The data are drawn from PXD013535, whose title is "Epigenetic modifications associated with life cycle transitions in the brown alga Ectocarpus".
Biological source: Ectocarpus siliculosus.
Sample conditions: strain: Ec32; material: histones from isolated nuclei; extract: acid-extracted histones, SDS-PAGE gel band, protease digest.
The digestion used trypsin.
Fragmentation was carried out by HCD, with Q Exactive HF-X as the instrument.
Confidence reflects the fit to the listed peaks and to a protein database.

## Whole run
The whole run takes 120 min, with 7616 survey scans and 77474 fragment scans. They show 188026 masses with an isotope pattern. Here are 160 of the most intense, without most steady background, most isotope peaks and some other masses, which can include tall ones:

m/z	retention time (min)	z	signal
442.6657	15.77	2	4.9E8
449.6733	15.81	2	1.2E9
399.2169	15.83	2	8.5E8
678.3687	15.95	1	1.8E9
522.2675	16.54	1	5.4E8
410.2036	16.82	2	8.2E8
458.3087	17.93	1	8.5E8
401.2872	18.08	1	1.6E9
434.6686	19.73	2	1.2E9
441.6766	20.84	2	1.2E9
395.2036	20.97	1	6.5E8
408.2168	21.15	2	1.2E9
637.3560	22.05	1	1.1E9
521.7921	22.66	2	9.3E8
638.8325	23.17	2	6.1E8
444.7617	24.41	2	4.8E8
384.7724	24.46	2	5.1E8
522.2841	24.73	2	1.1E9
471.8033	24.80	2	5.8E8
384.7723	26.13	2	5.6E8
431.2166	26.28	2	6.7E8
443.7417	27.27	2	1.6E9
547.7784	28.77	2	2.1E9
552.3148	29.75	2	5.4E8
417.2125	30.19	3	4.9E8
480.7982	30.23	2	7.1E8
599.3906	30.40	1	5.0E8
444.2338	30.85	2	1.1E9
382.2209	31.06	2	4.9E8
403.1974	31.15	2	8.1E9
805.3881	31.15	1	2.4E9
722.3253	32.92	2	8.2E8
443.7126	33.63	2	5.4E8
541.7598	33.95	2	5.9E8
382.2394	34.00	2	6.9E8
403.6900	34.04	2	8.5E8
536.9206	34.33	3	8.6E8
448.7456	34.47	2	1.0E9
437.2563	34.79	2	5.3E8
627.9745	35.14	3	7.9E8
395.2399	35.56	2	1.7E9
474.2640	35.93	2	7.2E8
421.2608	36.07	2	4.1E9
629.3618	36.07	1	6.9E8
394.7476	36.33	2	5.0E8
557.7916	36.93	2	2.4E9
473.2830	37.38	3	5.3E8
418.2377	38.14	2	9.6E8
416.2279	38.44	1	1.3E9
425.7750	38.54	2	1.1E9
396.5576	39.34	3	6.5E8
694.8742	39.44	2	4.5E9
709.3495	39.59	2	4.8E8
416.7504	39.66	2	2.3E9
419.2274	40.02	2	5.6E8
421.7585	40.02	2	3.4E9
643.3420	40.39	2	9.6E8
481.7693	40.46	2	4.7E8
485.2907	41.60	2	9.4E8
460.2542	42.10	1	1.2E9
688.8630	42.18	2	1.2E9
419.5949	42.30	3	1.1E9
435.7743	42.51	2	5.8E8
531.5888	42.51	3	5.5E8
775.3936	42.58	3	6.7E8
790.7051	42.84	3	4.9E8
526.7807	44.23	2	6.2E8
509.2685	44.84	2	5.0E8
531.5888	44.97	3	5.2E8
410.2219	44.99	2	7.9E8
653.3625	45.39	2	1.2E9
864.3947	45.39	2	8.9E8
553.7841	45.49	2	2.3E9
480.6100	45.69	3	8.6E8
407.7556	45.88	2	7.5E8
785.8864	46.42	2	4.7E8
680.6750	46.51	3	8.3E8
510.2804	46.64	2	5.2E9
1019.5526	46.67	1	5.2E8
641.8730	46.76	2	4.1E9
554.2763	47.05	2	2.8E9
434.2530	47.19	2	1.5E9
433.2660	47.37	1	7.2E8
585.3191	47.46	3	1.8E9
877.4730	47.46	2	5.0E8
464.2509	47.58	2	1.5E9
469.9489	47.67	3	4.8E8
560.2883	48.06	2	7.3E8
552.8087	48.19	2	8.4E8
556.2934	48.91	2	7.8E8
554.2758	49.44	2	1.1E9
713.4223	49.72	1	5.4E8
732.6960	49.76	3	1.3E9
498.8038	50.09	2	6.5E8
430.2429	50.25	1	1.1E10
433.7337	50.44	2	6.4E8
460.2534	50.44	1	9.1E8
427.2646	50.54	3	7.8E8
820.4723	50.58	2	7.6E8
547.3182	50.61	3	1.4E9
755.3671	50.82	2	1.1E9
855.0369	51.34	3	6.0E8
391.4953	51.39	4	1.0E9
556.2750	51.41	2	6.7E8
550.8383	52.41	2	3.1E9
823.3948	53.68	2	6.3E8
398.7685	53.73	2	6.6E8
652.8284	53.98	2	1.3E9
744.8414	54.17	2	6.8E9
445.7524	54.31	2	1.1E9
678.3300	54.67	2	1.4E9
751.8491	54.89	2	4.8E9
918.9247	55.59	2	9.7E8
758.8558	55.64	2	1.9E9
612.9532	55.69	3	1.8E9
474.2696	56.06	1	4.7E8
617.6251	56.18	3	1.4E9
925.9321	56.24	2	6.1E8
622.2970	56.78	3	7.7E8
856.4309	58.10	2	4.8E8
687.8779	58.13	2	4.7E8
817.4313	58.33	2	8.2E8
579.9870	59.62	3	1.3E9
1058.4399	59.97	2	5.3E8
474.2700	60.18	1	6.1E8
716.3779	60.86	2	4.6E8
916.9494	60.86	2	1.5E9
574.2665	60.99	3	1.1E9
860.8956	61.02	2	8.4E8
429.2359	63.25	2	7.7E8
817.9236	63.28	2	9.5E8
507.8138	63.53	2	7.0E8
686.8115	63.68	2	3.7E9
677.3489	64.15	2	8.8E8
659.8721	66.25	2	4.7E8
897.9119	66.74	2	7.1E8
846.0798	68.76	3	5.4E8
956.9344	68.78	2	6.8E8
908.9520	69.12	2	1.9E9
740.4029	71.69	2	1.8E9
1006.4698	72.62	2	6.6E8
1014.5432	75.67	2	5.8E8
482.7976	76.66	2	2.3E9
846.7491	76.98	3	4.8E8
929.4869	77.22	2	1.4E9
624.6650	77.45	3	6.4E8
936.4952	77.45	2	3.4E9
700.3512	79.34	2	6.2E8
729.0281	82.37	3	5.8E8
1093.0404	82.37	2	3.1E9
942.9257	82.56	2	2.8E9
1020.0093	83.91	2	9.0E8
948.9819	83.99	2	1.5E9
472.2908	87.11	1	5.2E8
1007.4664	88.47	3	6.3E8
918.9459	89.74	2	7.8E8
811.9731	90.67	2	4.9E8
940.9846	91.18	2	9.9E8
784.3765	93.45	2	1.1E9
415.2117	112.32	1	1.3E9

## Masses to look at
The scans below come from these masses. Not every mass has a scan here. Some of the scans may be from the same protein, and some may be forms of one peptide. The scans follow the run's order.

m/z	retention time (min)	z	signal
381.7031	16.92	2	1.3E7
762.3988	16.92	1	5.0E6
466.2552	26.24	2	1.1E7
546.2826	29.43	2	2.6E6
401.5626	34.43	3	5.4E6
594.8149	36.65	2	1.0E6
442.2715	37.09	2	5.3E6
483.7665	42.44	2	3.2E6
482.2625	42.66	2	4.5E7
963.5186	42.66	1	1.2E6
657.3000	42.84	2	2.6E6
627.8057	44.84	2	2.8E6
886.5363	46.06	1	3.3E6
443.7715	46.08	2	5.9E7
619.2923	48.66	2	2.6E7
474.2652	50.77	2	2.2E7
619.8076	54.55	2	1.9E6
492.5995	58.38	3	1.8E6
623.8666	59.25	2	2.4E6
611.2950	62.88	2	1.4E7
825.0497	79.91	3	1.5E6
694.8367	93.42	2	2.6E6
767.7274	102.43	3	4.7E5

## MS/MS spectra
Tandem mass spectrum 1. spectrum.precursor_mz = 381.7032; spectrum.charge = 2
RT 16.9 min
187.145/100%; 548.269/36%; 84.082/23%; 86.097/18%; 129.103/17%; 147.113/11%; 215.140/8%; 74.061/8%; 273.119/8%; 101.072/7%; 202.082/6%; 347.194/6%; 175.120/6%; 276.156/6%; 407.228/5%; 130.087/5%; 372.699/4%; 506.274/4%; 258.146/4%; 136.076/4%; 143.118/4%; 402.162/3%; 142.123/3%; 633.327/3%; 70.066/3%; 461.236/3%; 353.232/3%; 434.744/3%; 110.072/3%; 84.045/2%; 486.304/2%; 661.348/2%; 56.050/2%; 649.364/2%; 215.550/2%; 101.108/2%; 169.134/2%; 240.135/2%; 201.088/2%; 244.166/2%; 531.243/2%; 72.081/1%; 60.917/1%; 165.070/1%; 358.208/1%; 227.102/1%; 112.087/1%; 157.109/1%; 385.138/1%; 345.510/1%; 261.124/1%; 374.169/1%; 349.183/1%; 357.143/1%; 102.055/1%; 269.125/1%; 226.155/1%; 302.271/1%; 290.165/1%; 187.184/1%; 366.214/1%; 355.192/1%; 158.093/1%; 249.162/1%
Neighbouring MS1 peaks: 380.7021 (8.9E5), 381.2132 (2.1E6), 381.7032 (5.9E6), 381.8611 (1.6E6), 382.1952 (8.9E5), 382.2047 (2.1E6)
Suggested sequence: TISNAEK
Assignment confidence: almost certain
From: 40S ribosomal protein S15a (Esi_0051_0091, D7G3J4)
Fragment annotation:
74.061: a1
84.045: immonium E-18
84.082: immonium K-17
86.097: immonium L/I
101.108: immonium K
102.055: immonium E
129.103: y1-18
130.087: y1-17
147.113: y1
187.145: a2
201.088: AE internal
202.082: SN internal
215.140: b2
258.146: y2-18
273.119: SNA internal
276.156: y2
347.194: y3
372.699: precursor-18^2+
402.162: SNAE internal
461.236: y4
531.243: y5-17
548.269: y5
661.348: y6

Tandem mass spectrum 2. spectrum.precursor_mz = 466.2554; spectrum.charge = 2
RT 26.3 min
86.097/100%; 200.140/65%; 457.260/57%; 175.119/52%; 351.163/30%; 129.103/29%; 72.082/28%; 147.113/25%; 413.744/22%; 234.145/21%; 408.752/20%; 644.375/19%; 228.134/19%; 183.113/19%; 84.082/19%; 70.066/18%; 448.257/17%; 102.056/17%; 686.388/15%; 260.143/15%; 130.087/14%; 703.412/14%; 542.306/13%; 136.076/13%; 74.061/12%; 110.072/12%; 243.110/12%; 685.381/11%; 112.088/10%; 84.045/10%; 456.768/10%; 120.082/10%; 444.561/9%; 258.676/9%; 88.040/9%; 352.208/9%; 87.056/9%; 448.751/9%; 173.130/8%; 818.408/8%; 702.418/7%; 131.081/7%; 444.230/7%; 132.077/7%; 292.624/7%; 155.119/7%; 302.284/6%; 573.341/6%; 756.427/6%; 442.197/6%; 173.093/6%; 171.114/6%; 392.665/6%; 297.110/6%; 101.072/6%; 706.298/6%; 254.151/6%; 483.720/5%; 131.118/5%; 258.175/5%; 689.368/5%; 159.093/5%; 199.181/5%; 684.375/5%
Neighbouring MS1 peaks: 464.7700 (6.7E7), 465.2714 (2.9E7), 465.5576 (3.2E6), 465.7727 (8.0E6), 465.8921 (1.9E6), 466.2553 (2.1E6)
Suggested sequence: unknown

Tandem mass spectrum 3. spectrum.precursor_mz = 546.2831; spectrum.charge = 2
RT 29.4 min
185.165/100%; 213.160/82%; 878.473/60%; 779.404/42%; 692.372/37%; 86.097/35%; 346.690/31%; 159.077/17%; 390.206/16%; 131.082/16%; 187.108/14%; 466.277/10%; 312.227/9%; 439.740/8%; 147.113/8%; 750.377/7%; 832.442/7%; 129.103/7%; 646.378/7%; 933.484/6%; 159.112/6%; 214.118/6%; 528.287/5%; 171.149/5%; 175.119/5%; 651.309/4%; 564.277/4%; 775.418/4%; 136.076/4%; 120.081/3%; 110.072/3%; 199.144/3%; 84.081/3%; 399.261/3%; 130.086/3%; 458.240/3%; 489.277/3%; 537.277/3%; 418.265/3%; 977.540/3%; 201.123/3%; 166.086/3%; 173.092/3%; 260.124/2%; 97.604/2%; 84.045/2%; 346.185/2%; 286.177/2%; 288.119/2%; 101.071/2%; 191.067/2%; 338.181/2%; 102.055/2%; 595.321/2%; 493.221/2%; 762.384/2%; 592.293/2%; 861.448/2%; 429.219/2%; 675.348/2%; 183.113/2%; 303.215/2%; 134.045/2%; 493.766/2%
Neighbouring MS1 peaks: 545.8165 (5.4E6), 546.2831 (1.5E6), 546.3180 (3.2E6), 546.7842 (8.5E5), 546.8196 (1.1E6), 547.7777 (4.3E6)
Suggested sequence: SATGEVETAVK
Assignment confidence: highly likely
From: Aldo/Keto Reductase (AKR, D7FRY7)
Fragment annotation:
84.045: immonium E-18
84.081: immonium K-17
102.055: immonium E
129.103: y1-18
130.086: y1-17
131.082: a2
147.113: y1
159.077: b2
260.124: b3
418.265: y4
458.240: y9-18^2+
493.766: y10-18^2+
537.277: precursor-18^2+
646.378: y6
775.418: y7
832.442: y8
933.484: y9
Further peaks fit a co-eluting peptide: LVVSPEYRK (2+), giving b2 213.160, y2 303.215, b3 312.227, b4 399.261, y3 466.277, y4 595.321, y5 692.372, y6 779.404, y7 878.473, y8 977.540

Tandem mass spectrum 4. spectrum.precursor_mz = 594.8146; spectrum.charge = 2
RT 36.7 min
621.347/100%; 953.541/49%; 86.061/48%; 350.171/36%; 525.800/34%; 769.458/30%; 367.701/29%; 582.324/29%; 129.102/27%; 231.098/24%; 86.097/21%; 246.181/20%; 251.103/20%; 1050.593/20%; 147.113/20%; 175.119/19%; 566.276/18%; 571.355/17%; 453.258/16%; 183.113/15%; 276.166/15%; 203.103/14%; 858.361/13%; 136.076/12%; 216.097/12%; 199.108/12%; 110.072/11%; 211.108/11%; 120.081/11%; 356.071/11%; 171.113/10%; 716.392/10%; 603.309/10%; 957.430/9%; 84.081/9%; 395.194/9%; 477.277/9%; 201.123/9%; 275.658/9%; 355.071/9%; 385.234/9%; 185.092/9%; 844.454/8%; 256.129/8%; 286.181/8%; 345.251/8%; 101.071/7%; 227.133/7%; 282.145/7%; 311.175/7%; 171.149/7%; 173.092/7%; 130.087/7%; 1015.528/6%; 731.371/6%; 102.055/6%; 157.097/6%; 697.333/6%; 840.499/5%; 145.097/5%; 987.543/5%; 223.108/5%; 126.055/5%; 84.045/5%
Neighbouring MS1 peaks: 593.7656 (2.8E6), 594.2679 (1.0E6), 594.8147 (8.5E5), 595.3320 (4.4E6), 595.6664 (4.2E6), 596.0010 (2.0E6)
Suggested sequence: ATTAQLAEVER
Assignment confidence: highly likely
From: Uncharacterized protein (Esi_0114_0074, D8LD84)
Fragment annotation:
84.045: immonium E-18
86.097: immonium L/I
101.071: immonium Q
102.055: immonium E
145.097: a2
173.092: b2
175.119: y1
256.129: b3-18
603.309: y5
716.392: y6
844.454: y7

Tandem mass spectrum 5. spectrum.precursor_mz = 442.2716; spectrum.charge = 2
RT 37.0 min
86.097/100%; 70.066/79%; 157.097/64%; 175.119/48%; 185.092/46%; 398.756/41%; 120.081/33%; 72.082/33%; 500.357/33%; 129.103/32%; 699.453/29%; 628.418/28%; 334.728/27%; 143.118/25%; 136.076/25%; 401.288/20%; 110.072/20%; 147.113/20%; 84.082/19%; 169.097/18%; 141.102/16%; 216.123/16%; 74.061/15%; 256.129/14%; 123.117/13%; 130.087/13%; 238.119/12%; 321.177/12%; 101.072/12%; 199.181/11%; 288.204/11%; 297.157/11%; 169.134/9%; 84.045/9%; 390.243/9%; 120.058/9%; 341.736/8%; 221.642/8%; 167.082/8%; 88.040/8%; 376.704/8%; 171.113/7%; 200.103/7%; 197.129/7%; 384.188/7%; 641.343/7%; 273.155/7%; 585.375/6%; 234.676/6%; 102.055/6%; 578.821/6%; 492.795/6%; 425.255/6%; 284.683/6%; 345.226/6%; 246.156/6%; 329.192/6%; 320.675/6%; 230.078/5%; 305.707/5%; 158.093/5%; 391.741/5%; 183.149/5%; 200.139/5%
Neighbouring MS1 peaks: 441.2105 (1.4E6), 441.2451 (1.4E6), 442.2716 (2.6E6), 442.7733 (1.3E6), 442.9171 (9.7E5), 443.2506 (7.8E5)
Suggested sequence: SPAQVIIR
Assignment confidence: almost certain
From: Aldo/Keto Reductase (AKR, D7FRY7)
Fragment annotation:
70.066: immonium P
72.082: immonium V
84.045: immonium Q-17
86.097: immonium L/I
101.072: immonium Q
141.102: PA-28 internal
157.097: a2
158.093: y1-17
167.082: b2-18
169.097: PA internal
175.119: y1
185.092: b2
200.103: AQ internal
238.119: b3-18
256.129: b3
288.204: y2
297.157: PAQ internal
384.188: b4
390.243: y7-17^2+
398.756: y7^2+
401.288: y3
500.357: y4
628.418: y5
699.453: y6

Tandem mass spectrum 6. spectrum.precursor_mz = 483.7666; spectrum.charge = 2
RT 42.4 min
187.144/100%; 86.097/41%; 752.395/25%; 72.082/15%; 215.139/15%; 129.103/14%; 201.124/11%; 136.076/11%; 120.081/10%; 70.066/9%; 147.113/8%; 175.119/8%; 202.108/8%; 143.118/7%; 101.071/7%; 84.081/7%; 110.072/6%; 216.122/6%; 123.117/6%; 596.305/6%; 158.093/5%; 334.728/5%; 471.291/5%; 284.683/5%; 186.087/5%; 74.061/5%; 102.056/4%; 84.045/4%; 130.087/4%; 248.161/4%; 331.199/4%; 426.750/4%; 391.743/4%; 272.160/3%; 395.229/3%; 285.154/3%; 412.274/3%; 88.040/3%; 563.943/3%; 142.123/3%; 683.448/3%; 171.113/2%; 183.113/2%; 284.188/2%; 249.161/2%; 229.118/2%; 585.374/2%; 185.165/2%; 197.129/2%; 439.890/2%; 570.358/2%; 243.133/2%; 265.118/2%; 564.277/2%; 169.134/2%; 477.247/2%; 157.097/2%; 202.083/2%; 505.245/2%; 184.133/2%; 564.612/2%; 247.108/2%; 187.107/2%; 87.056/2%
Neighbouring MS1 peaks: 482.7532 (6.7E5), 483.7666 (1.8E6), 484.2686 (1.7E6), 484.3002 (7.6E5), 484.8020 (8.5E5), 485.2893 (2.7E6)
Suggested sequence: TIGVSNFTK
Assignment confidence: almost certain
From: Aldo/Keto Reductase (AKR, D7FRY7)
Fragment annotation:
72.082: immonium V
74.061: a1
84.081: immonium K-17
86.097: immonium L/I
87.056: immonium N
120.081: immonium F
129.103: y1-18
130.087: y1-17
143.118: IG-28 internal
147.113: y1
157.097: GV internal
171.113: IG internal
187.107: VS internal
187.144: a2
197.129: b2-18
202.083: SN internal
215.139: b2
248.161: y2
272.160: b3
395.229: y3
596.305: y5
752.395: y7

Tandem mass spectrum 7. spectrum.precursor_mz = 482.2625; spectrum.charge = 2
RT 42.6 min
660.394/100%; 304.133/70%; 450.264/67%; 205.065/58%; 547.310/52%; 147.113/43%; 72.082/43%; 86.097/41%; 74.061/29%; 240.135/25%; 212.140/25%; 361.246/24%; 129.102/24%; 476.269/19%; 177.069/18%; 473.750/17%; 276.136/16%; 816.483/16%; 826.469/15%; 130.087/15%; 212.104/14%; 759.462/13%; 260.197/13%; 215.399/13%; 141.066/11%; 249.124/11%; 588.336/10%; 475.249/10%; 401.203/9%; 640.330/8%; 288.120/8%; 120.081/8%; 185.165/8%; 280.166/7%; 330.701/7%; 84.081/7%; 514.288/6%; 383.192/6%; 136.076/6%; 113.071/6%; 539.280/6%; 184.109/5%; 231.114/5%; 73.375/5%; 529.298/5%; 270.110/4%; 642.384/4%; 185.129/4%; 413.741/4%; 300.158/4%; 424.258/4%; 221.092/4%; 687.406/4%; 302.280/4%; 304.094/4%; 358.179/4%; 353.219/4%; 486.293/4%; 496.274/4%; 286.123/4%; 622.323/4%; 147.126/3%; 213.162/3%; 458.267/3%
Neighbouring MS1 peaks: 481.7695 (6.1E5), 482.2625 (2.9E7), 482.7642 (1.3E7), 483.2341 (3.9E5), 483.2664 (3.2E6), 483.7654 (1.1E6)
Suggested sequence: M[+15.9949]GVLADTLK
Assignment confidence: almost certain
From: 40S ribosomal protein S15a (Esi_0051_0091, D7G3J4)
Fragment annotation:
72.082: immonium V
74.061: immonium T
84.081: immonium K-17
86.097: immonium L/I
129.102: y1-18
130.087: y1-17
141.066: b2-64
147.113: y1
177.069: a2
185.129: LA internal
185.165: VL-28 internal
205.065: b2
213.162: VL internal
240.135: b3-64
260.197: y2
270.110: ADT-18 internal
276.136: a3
286.123: b3-18
288.120: ADT internal
300.158: LAD internal
304.133: b3
330.701: y6^2+
353.219: b4-64
361.246: y3
401.203: LADT internal
424.258: b5-64
450.264: precursor-64^2+
473.750: precursor-17^2+
476.269: y4
529.298: y5-18
539.280: b6-64
547.310: y5
640.330: b7-64
642.384: y6-18
660.394: y6
759.462: y7
816.483: y8

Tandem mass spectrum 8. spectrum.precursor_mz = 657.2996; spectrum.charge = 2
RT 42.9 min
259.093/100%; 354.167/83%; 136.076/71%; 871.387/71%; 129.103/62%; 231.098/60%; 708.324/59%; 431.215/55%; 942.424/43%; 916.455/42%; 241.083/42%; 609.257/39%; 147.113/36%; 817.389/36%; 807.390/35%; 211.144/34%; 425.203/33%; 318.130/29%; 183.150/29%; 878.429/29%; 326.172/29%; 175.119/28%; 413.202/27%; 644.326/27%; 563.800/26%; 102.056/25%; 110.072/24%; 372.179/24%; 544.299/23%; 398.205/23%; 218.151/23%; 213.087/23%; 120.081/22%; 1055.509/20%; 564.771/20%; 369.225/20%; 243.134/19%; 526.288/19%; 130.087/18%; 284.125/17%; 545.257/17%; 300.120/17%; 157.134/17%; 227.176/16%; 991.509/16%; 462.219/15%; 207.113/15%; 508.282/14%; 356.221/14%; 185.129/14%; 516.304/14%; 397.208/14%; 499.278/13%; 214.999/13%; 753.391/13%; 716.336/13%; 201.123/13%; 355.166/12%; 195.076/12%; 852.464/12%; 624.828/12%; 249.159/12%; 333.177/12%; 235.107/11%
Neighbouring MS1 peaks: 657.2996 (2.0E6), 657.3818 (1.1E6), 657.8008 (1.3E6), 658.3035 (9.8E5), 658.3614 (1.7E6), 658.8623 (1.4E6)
Suggested sequence: EELAYVM[+15.9949]EDAK
Assignment confidence: almost certain
From: Aldo/Keto Reductase (AKR, D7FRY7)
Fragment annotation:
102.056: a1
129.103: y1-18
130.087: y1-17
136.076: immonium Y
147.113: y1
157.134: LA-28 internal
185.129: LA internal
201.123: y2-17
207.113: AY-28 internal
218.151: y2
231.098: a2
235.107: AY internal
241.083: b2-18
243.134: EL internal
259.093: b2
333.177: y3
354.167: b3-18
372.179: b3
425.203: b4-18
462.219: y4
545.257: y5-64
609.257: y5
644.326: y6-64
708.324: y6
807.390: y7-64
871.387: y7
878.429: y8-64
942.424: y8
991.509: y9-64
1055.509: y9

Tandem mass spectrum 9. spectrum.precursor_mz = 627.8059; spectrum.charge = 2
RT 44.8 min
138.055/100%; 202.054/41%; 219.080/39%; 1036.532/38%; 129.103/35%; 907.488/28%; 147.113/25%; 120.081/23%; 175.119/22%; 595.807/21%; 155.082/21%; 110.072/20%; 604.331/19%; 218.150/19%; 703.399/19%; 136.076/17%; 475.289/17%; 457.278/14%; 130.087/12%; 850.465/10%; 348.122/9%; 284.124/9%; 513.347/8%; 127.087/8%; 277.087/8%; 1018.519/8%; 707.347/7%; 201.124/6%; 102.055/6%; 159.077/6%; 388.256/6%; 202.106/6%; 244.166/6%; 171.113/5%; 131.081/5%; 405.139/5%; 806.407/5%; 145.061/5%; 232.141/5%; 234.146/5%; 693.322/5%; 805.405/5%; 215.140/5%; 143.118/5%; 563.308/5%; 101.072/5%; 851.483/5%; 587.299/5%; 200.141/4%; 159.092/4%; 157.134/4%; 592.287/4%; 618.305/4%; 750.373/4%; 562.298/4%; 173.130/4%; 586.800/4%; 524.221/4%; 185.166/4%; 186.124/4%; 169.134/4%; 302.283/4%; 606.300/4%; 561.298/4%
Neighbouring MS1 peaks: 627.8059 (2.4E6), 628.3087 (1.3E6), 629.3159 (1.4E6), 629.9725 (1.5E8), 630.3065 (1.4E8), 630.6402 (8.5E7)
Suggested sequence: AM[+15.9949]EGFVESGLAK
Assignment confidence: almost certain
From: Aldo/Keto Reductase (AKR, D7FRY7)
Fragment annotation:
102.055: immonium E
120.081: immonium F
129.103: y1-18
130.087: y1-17
147.113: y1
155.082: b2-64
200.141: y2-18
201.124: y2-17
218.150: y2
219.080: b2
284.124: b3-64
348.122: b3
388.256: y4
457.278: y5-18
475.289: y5
587.299: y6-17
592.287: y11^2+
595.807: precursor-64^2+
604.331: y6
703.399: y7
850.465: y8
907.488: y9
1018.519: y10-18
1036.532: y10

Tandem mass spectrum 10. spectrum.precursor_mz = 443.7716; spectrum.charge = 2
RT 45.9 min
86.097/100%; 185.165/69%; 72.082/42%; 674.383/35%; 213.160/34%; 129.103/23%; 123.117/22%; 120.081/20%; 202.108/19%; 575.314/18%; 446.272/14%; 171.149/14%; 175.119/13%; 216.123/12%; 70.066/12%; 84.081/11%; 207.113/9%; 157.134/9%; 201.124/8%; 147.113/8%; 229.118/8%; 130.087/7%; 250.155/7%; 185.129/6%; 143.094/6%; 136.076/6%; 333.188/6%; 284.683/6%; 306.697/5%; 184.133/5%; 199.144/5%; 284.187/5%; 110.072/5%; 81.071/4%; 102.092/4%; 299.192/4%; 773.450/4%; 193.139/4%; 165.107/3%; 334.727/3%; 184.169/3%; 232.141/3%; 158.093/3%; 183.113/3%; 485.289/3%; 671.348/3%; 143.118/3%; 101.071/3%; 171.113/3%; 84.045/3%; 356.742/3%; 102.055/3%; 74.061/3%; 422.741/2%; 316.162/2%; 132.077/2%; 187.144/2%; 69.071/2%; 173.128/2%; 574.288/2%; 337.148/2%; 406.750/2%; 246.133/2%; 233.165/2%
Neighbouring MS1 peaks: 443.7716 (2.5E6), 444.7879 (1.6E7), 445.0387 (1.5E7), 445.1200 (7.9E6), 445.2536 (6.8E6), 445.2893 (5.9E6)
Suggested sequence: IVVELTGR
Assignment confidence: almost certain
From: 40S ribosomal protein S15a (Esi_0051_0091, D7G3J4)
Fragment annotation:
72.082: immonium V
74.061: immonium T
84.045: immonium E-18
86.097: immonium L/I
102.055: immonium E
158.093: y1-17
171.149: VV-28 internal
175.119: y1
185.165: a2
199.144: VV internal
201.124: VE-28 internal
213.160: b2
229.118: VE internal
232.141: y2
316.162: y3-17
333.188: y3
446.272: y4
575.314: y5
674.383: y6
773.450: y7

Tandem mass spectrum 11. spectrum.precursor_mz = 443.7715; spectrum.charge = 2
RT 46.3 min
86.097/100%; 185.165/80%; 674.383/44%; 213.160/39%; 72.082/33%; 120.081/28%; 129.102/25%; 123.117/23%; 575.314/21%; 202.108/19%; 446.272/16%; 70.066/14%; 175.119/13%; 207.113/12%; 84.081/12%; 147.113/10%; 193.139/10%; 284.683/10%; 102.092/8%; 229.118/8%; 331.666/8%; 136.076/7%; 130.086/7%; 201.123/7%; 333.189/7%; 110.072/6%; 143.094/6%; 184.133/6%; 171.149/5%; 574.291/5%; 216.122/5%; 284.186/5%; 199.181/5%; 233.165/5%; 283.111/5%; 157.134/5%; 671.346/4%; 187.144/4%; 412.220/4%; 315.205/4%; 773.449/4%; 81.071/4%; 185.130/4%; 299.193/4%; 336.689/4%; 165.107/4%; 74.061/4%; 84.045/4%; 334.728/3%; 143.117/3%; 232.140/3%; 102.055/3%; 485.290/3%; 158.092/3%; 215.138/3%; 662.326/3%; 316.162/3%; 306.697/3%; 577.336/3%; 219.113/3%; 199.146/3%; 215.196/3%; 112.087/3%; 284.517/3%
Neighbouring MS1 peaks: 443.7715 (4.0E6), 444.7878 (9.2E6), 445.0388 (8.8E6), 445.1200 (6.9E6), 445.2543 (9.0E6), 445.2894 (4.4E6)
Same precursor as scan 10 and at about the same time. The peaks in common include that scan's b2, y1, y2, y3, y4, y5, y6 and y7.
Suggested sequence: IVVELTGR
Assignment confidence: almost certain
From: 40S ribosomal protein S15a (Esi_0051_0091, D7G3J4)
Fragment annotation:
72.082: immonium V
74.061: immonium T
84.045: immonium E-18
86.097: immonium L/I
102.055: immonium E
112.087: immonium R-17
158.092: y1-17
171.149: VV-28 internal
175.119: y1
185.165: a2
187.144: LT-28 internal
199.146: VV internal
201.123: VE-28 internal
213.160: b2
215.138: LT internal
229.118: VE internal
232.140: y2
316.162: y3-17
333.189: y3
446.272: y4
575.314: y5
674.383: y6
773.449: y7

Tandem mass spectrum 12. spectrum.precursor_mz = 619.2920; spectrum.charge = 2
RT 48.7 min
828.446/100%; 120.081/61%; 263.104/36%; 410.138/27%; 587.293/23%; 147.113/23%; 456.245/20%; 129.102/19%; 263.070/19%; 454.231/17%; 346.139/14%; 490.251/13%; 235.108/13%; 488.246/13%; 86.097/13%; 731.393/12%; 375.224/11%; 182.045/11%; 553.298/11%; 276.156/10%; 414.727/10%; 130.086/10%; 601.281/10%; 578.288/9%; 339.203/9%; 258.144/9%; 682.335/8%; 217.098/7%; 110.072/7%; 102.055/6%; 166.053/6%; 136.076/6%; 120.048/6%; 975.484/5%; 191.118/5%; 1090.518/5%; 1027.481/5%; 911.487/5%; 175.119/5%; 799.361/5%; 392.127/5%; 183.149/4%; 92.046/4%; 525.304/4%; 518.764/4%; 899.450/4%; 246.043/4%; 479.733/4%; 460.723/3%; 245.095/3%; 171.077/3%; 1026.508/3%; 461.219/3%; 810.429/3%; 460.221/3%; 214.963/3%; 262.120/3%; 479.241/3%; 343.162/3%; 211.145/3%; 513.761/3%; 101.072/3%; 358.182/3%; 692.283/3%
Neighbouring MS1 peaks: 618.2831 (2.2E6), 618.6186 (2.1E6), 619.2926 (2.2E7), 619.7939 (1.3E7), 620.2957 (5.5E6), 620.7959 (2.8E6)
Suggested sequence: FDM[+15.9949]PLQDVEK
Assignment confidence: almost certain
From: 40S ribosomal protein S15a (Esi_0051_0091, D7G3J4)
Fragment annotation:
86.097: immonium L/I
101.072: immonium Q
102.055: immonium E
120.081: immonium F
129.102: y1-18
130.086: y1-17
147.113: y1
183.149: PL-28 internal
211.145: PL internal
235.108: a2
245.095: b2-18
258.144: y2-18
263.070: DM[+15.9949] internal
263.104: b2
276.156: y2
339.203: PLQ internal
343.162: QDV internal
346.139: b3-64
358.182: M[+15.9949]PL internal
375.224: y3
392.127: b3-18
410.138: b3
414.727: y7^2+
454.231: PLQD internal
456.245: y8-64^2+
479.241: y8-18^2+
479.733: y8-17^2+
488.246: y8^2+
490.251: y4
553.298: PLQDV internal
587.293: precursor-64^2+
601.281: y5-17
731.393: y6
799.361: b7-64
810.429: y7-18
828.446: y7
911.487: y8-64
975.484: y8
1026.508: y9-64
1090.518: y9

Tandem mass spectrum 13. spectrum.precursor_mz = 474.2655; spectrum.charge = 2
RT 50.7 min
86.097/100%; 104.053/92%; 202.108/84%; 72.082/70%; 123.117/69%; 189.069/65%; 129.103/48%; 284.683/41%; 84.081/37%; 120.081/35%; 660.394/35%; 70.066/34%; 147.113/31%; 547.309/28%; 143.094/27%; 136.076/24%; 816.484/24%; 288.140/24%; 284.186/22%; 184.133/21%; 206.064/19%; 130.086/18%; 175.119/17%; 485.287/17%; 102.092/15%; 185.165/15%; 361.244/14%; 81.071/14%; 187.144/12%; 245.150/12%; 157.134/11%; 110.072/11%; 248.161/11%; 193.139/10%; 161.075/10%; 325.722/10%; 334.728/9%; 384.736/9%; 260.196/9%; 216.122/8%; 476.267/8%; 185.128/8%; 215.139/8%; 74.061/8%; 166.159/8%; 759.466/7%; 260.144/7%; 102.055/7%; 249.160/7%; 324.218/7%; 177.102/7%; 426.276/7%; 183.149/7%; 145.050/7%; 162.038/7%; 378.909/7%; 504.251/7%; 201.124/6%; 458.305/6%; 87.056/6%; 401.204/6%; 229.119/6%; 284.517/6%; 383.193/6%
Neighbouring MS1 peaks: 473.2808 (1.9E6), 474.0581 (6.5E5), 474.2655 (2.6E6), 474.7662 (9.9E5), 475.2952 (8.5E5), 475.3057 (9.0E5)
Compared with scan 7, the neutral mass is about 15.99 Da lighter. The peaks in common include that scan's y1, y2, y3, y4, y5, y6, y7 and y8. Shifted by that mass: scan 7's b2 to 189.069, b3 to 288.140.
Suggested sequence: MGVLADTLK
Assignment confidence: almost certain
From: 40S ribosomal protein S15a (Esi_0051_0091, D7G3J4)
Fragment annotation:
72.082: immonium V
74.061: immonium T
84.081: immonium K-17
86.097: immonium L/I
104.053: immonium M
129.103: y1-18
130.086: y1-17
147.113: y1
157.134: LA-28 internal
161.075: a2
185.128: LA internal
187.144: TL-28 internal
189.069: b2
215.139: TL internal
260.144: a3
260.196: y2
288.140: b3
361.244: y3
401.204: LADT internal
476.267: y4
547.309: y5
660.394: y6
759.466: y7
816.484: y8

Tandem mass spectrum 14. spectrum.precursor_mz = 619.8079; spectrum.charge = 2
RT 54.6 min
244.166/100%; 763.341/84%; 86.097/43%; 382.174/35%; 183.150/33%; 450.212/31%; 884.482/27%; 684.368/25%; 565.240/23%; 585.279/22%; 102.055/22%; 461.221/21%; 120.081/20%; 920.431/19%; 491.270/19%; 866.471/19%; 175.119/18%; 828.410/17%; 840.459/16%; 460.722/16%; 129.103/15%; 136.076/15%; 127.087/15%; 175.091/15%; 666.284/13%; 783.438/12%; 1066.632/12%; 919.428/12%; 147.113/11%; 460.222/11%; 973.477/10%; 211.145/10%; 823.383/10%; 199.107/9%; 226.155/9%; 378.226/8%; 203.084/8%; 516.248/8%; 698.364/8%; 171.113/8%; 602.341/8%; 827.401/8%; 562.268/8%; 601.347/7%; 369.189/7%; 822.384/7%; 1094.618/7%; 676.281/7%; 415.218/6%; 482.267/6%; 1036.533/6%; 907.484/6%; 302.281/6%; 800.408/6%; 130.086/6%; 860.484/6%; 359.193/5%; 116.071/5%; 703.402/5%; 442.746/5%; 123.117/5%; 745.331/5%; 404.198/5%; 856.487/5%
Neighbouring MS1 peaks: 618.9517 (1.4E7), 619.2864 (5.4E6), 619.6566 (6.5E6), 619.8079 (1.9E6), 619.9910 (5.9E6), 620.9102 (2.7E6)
Compared with scan 9, this peptide measures about 16.00 Da lighter. Shared peaks include that scan's y1, y7, y9 and y10. Shifted by that mass: scan 9's b2 to 203.084.
Suggested sequence: AMEGFVESGLAK
Assignment confidence: highly likely
From: Aldo/Keto Reductase (AKR, D7FRY7)
Fragment annotation:
86.097: immonium L/I
102.055: immonium E
120.081: immonium F
129.103: y1-18
130.086: y1-17
147.113: y1
175.091: a2
203.084: b2
703.402: y7
907.484: y9
1036.533: y10

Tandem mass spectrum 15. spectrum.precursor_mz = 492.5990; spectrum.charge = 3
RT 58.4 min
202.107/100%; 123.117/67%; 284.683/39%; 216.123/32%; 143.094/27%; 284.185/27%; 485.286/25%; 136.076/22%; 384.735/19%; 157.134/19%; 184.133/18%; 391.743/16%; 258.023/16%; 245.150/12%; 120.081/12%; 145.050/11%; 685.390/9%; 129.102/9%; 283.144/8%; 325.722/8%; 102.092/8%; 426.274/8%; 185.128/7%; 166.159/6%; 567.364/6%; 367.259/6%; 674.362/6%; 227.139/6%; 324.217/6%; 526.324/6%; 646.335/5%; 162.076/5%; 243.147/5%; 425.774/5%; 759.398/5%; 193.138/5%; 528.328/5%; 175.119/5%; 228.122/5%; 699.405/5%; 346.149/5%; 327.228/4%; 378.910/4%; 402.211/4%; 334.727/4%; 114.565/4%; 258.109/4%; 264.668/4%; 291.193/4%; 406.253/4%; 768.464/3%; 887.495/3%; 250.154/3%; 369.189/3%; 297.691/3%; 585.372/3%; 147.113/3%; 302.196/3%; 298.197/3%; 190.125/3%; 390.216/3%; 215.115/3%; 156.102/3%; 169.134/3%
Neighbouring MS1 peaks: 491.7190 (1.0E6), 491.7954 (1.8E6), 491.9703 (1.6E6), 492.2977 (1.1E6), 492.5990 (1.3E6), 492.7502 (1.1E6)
Suggested sequence: ALADAFKEDNIIR
Assignment confidence: highly likely
From: Aldo/Keto Reductase (AKR, D7FRY7)
Fragment annotation:
120.081: immonium F
157.134: a2
175.119: y1
185.128: b2
646.335: y11^2+
759.398: y6
887.495: y7

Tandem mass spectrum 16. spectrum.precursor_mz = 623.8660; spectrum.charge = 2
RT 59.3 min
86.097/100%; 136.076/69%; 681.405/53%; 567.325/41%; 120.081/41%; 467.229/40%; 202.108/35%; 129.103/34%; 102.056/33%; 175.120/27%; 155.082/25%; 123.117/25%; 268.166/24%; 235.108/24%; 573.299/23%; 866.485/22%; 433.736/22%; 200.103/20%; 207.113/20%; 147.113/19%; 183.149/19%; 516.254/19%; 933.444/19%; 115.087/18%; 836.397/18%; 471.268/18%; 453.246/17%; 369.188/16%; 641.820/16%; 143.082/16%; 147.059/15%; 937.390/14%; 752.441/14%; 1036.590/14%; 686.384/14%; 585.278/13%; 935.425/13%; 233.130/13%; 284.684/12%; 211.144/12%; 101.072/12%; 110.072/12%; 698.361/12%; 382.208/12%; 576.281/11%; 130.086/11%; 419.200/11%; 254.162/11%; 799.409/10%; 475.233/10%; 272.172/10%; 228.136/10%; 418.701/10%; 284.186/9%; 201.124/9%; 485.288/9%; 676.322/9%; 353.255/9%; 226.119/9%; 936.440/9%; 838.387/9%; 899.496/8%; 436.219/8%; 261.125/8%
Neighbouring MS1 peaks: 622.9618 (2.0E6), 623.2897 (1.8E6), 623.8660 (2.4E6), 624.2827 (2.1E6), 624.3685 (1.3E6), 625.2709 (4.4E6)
Suggested sequence: IPGLNAPIPAGAR
Assignment confidence: almost certain
From: Proline-rich spliceosome-associated (PSP) family protein (Esi_0018_0017, D7FNF6)
Fragment annotation:
86.097: immonium L/I
175.120: y1
183.149: a2
200.103: AGA internal
211.144: b2
226.119: PAG internal
268.166: b3
382.208: PGLN internal
453.246: PGLNA internal
471.268: y5
567.325: y12^2+
681.405: y7
752.441: y8
866.485: y9
1036.590: y11

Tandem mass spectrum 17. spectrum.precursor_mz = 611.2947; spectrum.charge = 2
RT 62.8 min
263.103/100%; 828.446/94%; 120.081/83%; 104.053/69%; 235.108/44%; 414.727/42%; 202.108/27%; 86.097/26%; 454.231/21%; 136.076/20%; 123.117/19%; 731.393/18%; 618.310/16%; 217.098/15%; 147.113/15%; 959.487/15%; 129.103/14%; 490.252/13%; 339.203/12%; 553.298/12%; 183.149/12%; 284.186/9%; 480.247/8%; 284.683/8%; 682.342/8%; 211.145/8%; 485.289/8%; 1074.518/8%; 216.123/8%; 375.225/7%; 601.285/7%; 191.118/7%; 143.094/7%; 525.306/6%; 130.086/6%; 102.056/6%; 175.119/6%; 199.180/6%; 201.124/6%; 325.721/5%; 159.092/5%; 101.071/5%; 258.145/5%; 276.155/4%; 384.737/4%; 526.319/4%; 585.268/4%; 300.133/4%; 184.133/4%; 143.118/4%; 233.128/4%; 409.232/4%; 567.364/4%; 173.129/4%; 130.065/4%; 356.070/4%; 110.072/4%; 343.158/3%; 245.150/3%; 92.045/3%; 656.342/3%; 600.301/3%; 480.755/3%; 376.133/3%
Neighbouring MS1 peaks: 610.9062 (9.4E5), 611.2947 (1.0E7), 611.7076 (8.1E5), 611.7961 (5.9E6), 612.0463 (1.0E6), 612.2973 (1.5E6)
Compared with scan 12, the neutral mass is about 15.99 Da lighter. Shared peaks include scan 12's b2, y1, y2, y3, y4, y6, y7 and y7^2+. Moved by the same mass, divided by the ion's charge: scan 12's y8 to 959.487, y8^2+ to 480.247, y9 to 1074.518.
Suggested sequence: FDMPLQDVEK
Assignment confidence: almost certain
From: 40S ribosomal protein S15a (Esi_0051_0091, D7G3J4)
Fragment annotation:
86.097: immonium L/I
101.071: immonium Q
102.056: immonium E
104.053: immonium M
120.081: immonium F
129.103: y1-18
130.086: y1-17
147.113: y1
183.149: PL-28 internal
211.145: PL internal
235.108: a2
258.145: y2-18
263.103: b2
276.155: y2
339.203: PLQ internal
343.158: QDV internal
375.225: y3
376.133: b3-18
414.727: y7^2+
454.231: PLQD internal
480.247: y8^2+
490.252: y4
553.298: PLQDV internal
600.301: y5-18
601.285: y5-17
618.310: y5
682.342: PLQDVE internal
731.393: y6
828.446: y7
959.487: y8
1074.518: y9

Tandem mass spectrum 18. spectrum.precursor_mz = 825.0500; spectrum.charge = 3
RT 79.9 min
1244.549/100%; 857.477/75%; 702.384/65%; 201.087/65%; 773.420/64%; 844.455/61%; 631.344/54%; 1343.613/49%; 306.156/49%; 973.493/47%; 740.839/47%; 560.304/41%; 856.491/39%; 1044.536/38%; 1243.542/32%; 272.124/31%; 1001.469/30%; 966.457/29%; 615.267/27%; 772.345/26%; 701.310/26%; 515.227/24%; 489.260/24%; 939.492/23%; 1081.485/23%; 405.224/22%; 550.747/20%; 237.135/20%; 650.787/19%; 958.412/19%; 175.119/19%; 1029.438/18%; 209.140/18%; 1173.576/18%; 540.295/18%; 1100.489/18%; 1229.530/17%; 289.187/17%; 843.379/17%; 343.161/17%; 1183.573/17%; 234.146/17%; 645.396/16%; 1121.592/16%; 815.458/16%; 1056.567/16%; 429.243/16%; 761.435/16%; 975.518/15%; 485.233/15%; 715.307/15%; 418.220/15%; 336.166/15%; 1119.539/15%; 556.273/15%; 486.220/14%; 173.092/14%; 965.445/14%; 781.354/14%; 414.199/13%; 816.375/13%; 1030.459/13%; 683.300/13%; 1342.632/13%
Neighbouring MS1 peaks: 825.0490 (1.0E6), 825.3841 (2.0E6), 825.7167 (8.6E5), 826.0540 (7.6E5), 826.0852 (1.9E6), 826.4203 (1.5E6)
Suggested sequence: VADEASGAAADAAEAEAEAAAAAAEAAK
Assignment confidence: almost certain
From: Proline-rich spliceosome-associated (PSP) family protein (Esi_0018_0017, D7FNF6)
Fragment annotation:
272.124: AAE internal
289.187: y3
343.161: AAEA internal
486.220: b5
489.260: y5
560.304: y6
631.344: y7
683.300: b8-18
701.310: b8
702.384: y8
772.345: b9
773.420: y9
843.379: b10
844.455: y10
958.412: b11
973.493: y11
1029.438: b12
1044.536: y12
1100.489: b13
1173.576: y13
1229.530: b14

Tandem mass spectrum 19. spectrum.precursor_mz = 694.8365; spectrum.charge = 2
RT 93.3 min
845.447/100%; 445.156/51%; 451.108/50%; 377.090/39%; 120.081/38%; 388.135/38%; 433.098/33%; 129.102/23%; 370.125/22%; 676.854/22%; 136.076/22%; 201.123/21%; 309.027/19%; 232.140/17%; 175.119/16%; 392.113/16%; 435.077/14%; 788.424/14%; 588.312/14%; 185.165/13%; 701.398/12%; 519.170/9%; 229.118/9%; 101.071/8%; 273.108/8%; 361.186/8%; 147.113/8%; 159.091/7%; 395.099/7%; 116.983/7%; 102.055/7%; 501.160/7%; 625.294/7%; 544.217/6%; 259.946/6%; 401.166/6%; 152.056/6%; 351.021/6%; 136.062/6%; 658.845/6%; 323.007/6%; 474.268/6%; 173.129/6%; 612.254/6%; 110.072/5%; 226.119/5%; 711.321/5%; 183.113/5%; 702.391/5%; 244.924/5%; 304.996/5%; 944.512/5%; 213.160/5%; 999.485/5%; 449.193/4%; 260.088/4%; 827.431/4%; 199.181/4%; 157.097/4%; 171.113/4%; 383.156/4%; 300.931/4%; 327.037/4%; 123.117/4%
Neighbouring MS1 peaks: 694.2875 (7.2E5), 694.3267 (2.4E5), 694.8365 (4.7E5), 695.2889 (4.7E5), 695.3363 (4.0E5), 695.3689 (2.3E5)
Suggested sequence: none found

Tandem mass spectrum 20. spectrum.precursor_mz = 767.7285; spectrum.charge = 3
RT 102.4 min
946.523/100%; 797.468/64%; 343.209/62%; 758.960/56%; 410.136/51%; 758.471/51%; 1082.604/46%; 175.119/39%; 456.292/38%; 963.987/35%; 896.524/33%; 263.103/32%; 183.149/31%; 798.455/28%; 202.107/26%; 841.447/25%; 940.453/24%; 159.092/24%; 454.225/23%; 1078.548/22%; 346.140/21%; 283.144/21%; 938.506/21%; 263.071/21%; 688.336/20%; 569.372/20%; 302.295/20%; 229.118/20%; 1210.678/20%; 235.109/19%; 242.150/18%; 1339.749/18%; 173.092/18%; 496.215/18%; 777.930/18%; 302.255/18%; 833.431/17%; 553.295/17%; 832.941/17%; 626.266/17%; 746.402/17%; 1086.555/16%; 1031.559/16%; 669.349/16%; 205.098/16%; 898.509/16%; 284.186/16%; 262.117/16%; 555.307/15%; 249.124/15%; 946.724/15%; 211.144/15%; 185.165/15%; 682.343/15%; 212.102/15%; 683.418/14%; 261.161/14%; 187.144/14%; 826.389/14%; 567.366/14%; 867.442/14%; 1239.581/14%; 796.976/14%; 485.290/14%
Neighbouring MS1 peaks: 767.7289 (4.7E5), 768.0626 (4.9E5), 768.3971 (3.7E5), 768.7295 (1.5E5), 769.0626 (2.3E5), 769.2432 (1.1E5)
Relative to scan 12, the neutral mass is about 1063.59 Da heavier. The peaks in common include that scan's b2 and b3. Moved by the same mass, divided by the ion's charge: scan 12's y2 to 1339.749 (y11 here), y7^2+ to 946.523 (y16^2+ here).
Suggested sequence: FDM[+15.9949]PLQDVEKWVNNLLPAR
Assignment confidence: almost certain
From: 40S ribosomal protein S15a (Esi_0051_0091, D7G3J4)
Fragment annotation:
159.092: immonium W
175.119: y1
235.109: a2
263.103: b2
343.209: y3
346.140: b3-64
410.136: b3
456.292: y4
553.295: PLQDV internal
569.372: y5
682.343: PLQDVE internal
683.418: y6
797.468: y7
832.941: y14-17^2+
841.447: y14^2+
896.524: y8
946.523: y16^2+
1082.604: y9
1339.749: y11

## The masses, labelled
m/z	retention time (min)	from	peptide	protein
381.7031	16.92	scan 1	TISNAEK	40S ribosomal protein S15a (D7G3J4)
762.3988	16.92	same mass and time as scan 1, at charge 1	TISNAEK	40S ribosomal protein S15a (D7G3J4)
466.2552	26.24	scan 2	unlabelled	-
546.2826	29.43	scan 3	SATGEVETAVK	AKR
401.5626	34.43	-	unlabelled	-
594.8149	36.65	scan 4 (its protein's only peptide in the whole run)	ATTAQLAEVER	Uncharacterized protein (D8LD84) (rests on one peptide)
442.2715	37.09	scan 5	SPAQVIIR	AKR
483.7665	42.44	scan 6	TIGVSNFTK	AKR
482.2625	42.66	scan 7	M[+15.9949]GVLADTLK	40S ribosomal protein S15a (D7G3J4)
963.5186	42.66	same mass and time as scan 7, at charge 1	M[+15.9949]GVLADTLK	40S ribosomal protein S15a (D7G3J4)
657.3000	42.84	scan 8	EELAYVM[+15.9949]EDAK	AKR
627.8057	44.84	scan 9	AM[+15.9949]EGFVESGLAK	AKR
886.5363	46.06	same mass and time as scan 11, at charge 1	IVVELTGR	40S ribosomal protein S15a (D7G3J4)
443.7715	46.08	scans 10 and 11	IVVELTGR	40S ribosomal protein S15a (D7G3J4)
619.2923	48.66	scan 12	FDM[+15.9949]PLQDVEK	40S ribosomal protein S15a (D7G3J4)
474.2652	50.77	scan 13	MGVLADTLK	40S ribosomal protein S15a (D7G3J4)
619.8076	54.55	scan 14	AMEGFVESGLAK	AKR
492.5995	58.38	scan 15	ALADAFKEDNIIR	AKR
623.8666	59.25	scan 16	IPGLNAPIPAGAR	Proline-rich spliceosome-associated (PSP) family protein (D7FNF6)
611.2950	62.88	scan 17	FDMPLQDVEK	40S ribosomal protein S15a (D7G3J4)
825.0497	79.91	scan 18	VADEASGAAADAAEAEAEAAAAAAEAAK	Proline-rich spliceosome-associated (PSP) family protein (D7FNF6)
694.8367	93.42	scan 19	unlabelled	-
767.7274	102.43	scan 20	FDM[+15.9949]PLQDVEKWVNNLLPAR	40S ribosomal protein S15a (D7G3J4)

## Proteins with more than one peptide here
- Scans 1, 7, 10, 11, 12, 13, 17 and 20: 5 peptides of 40S ribosomal protein S15a (Esi_0051_0091, D7G3J4). These scans cover residues 61-76, 118-125 and 136-154 of its 187 residues.
- Scans 3, 5, 6, 8, 9, 14 and 15: 6 peptides of Aldo/Keto Reductase (AKR, D7FRY7). These scans cover residues 27-37, 62-74, 152-183 and 245-252 of its 323 residues.
- Scans 16 and 18: 2 peptides of Proline-rich spliceosome-associated (PSP) family protein (Esi_0018_0017, D7FNF6). These scans cover residues 157-184 and 410-422 of its 669 residues.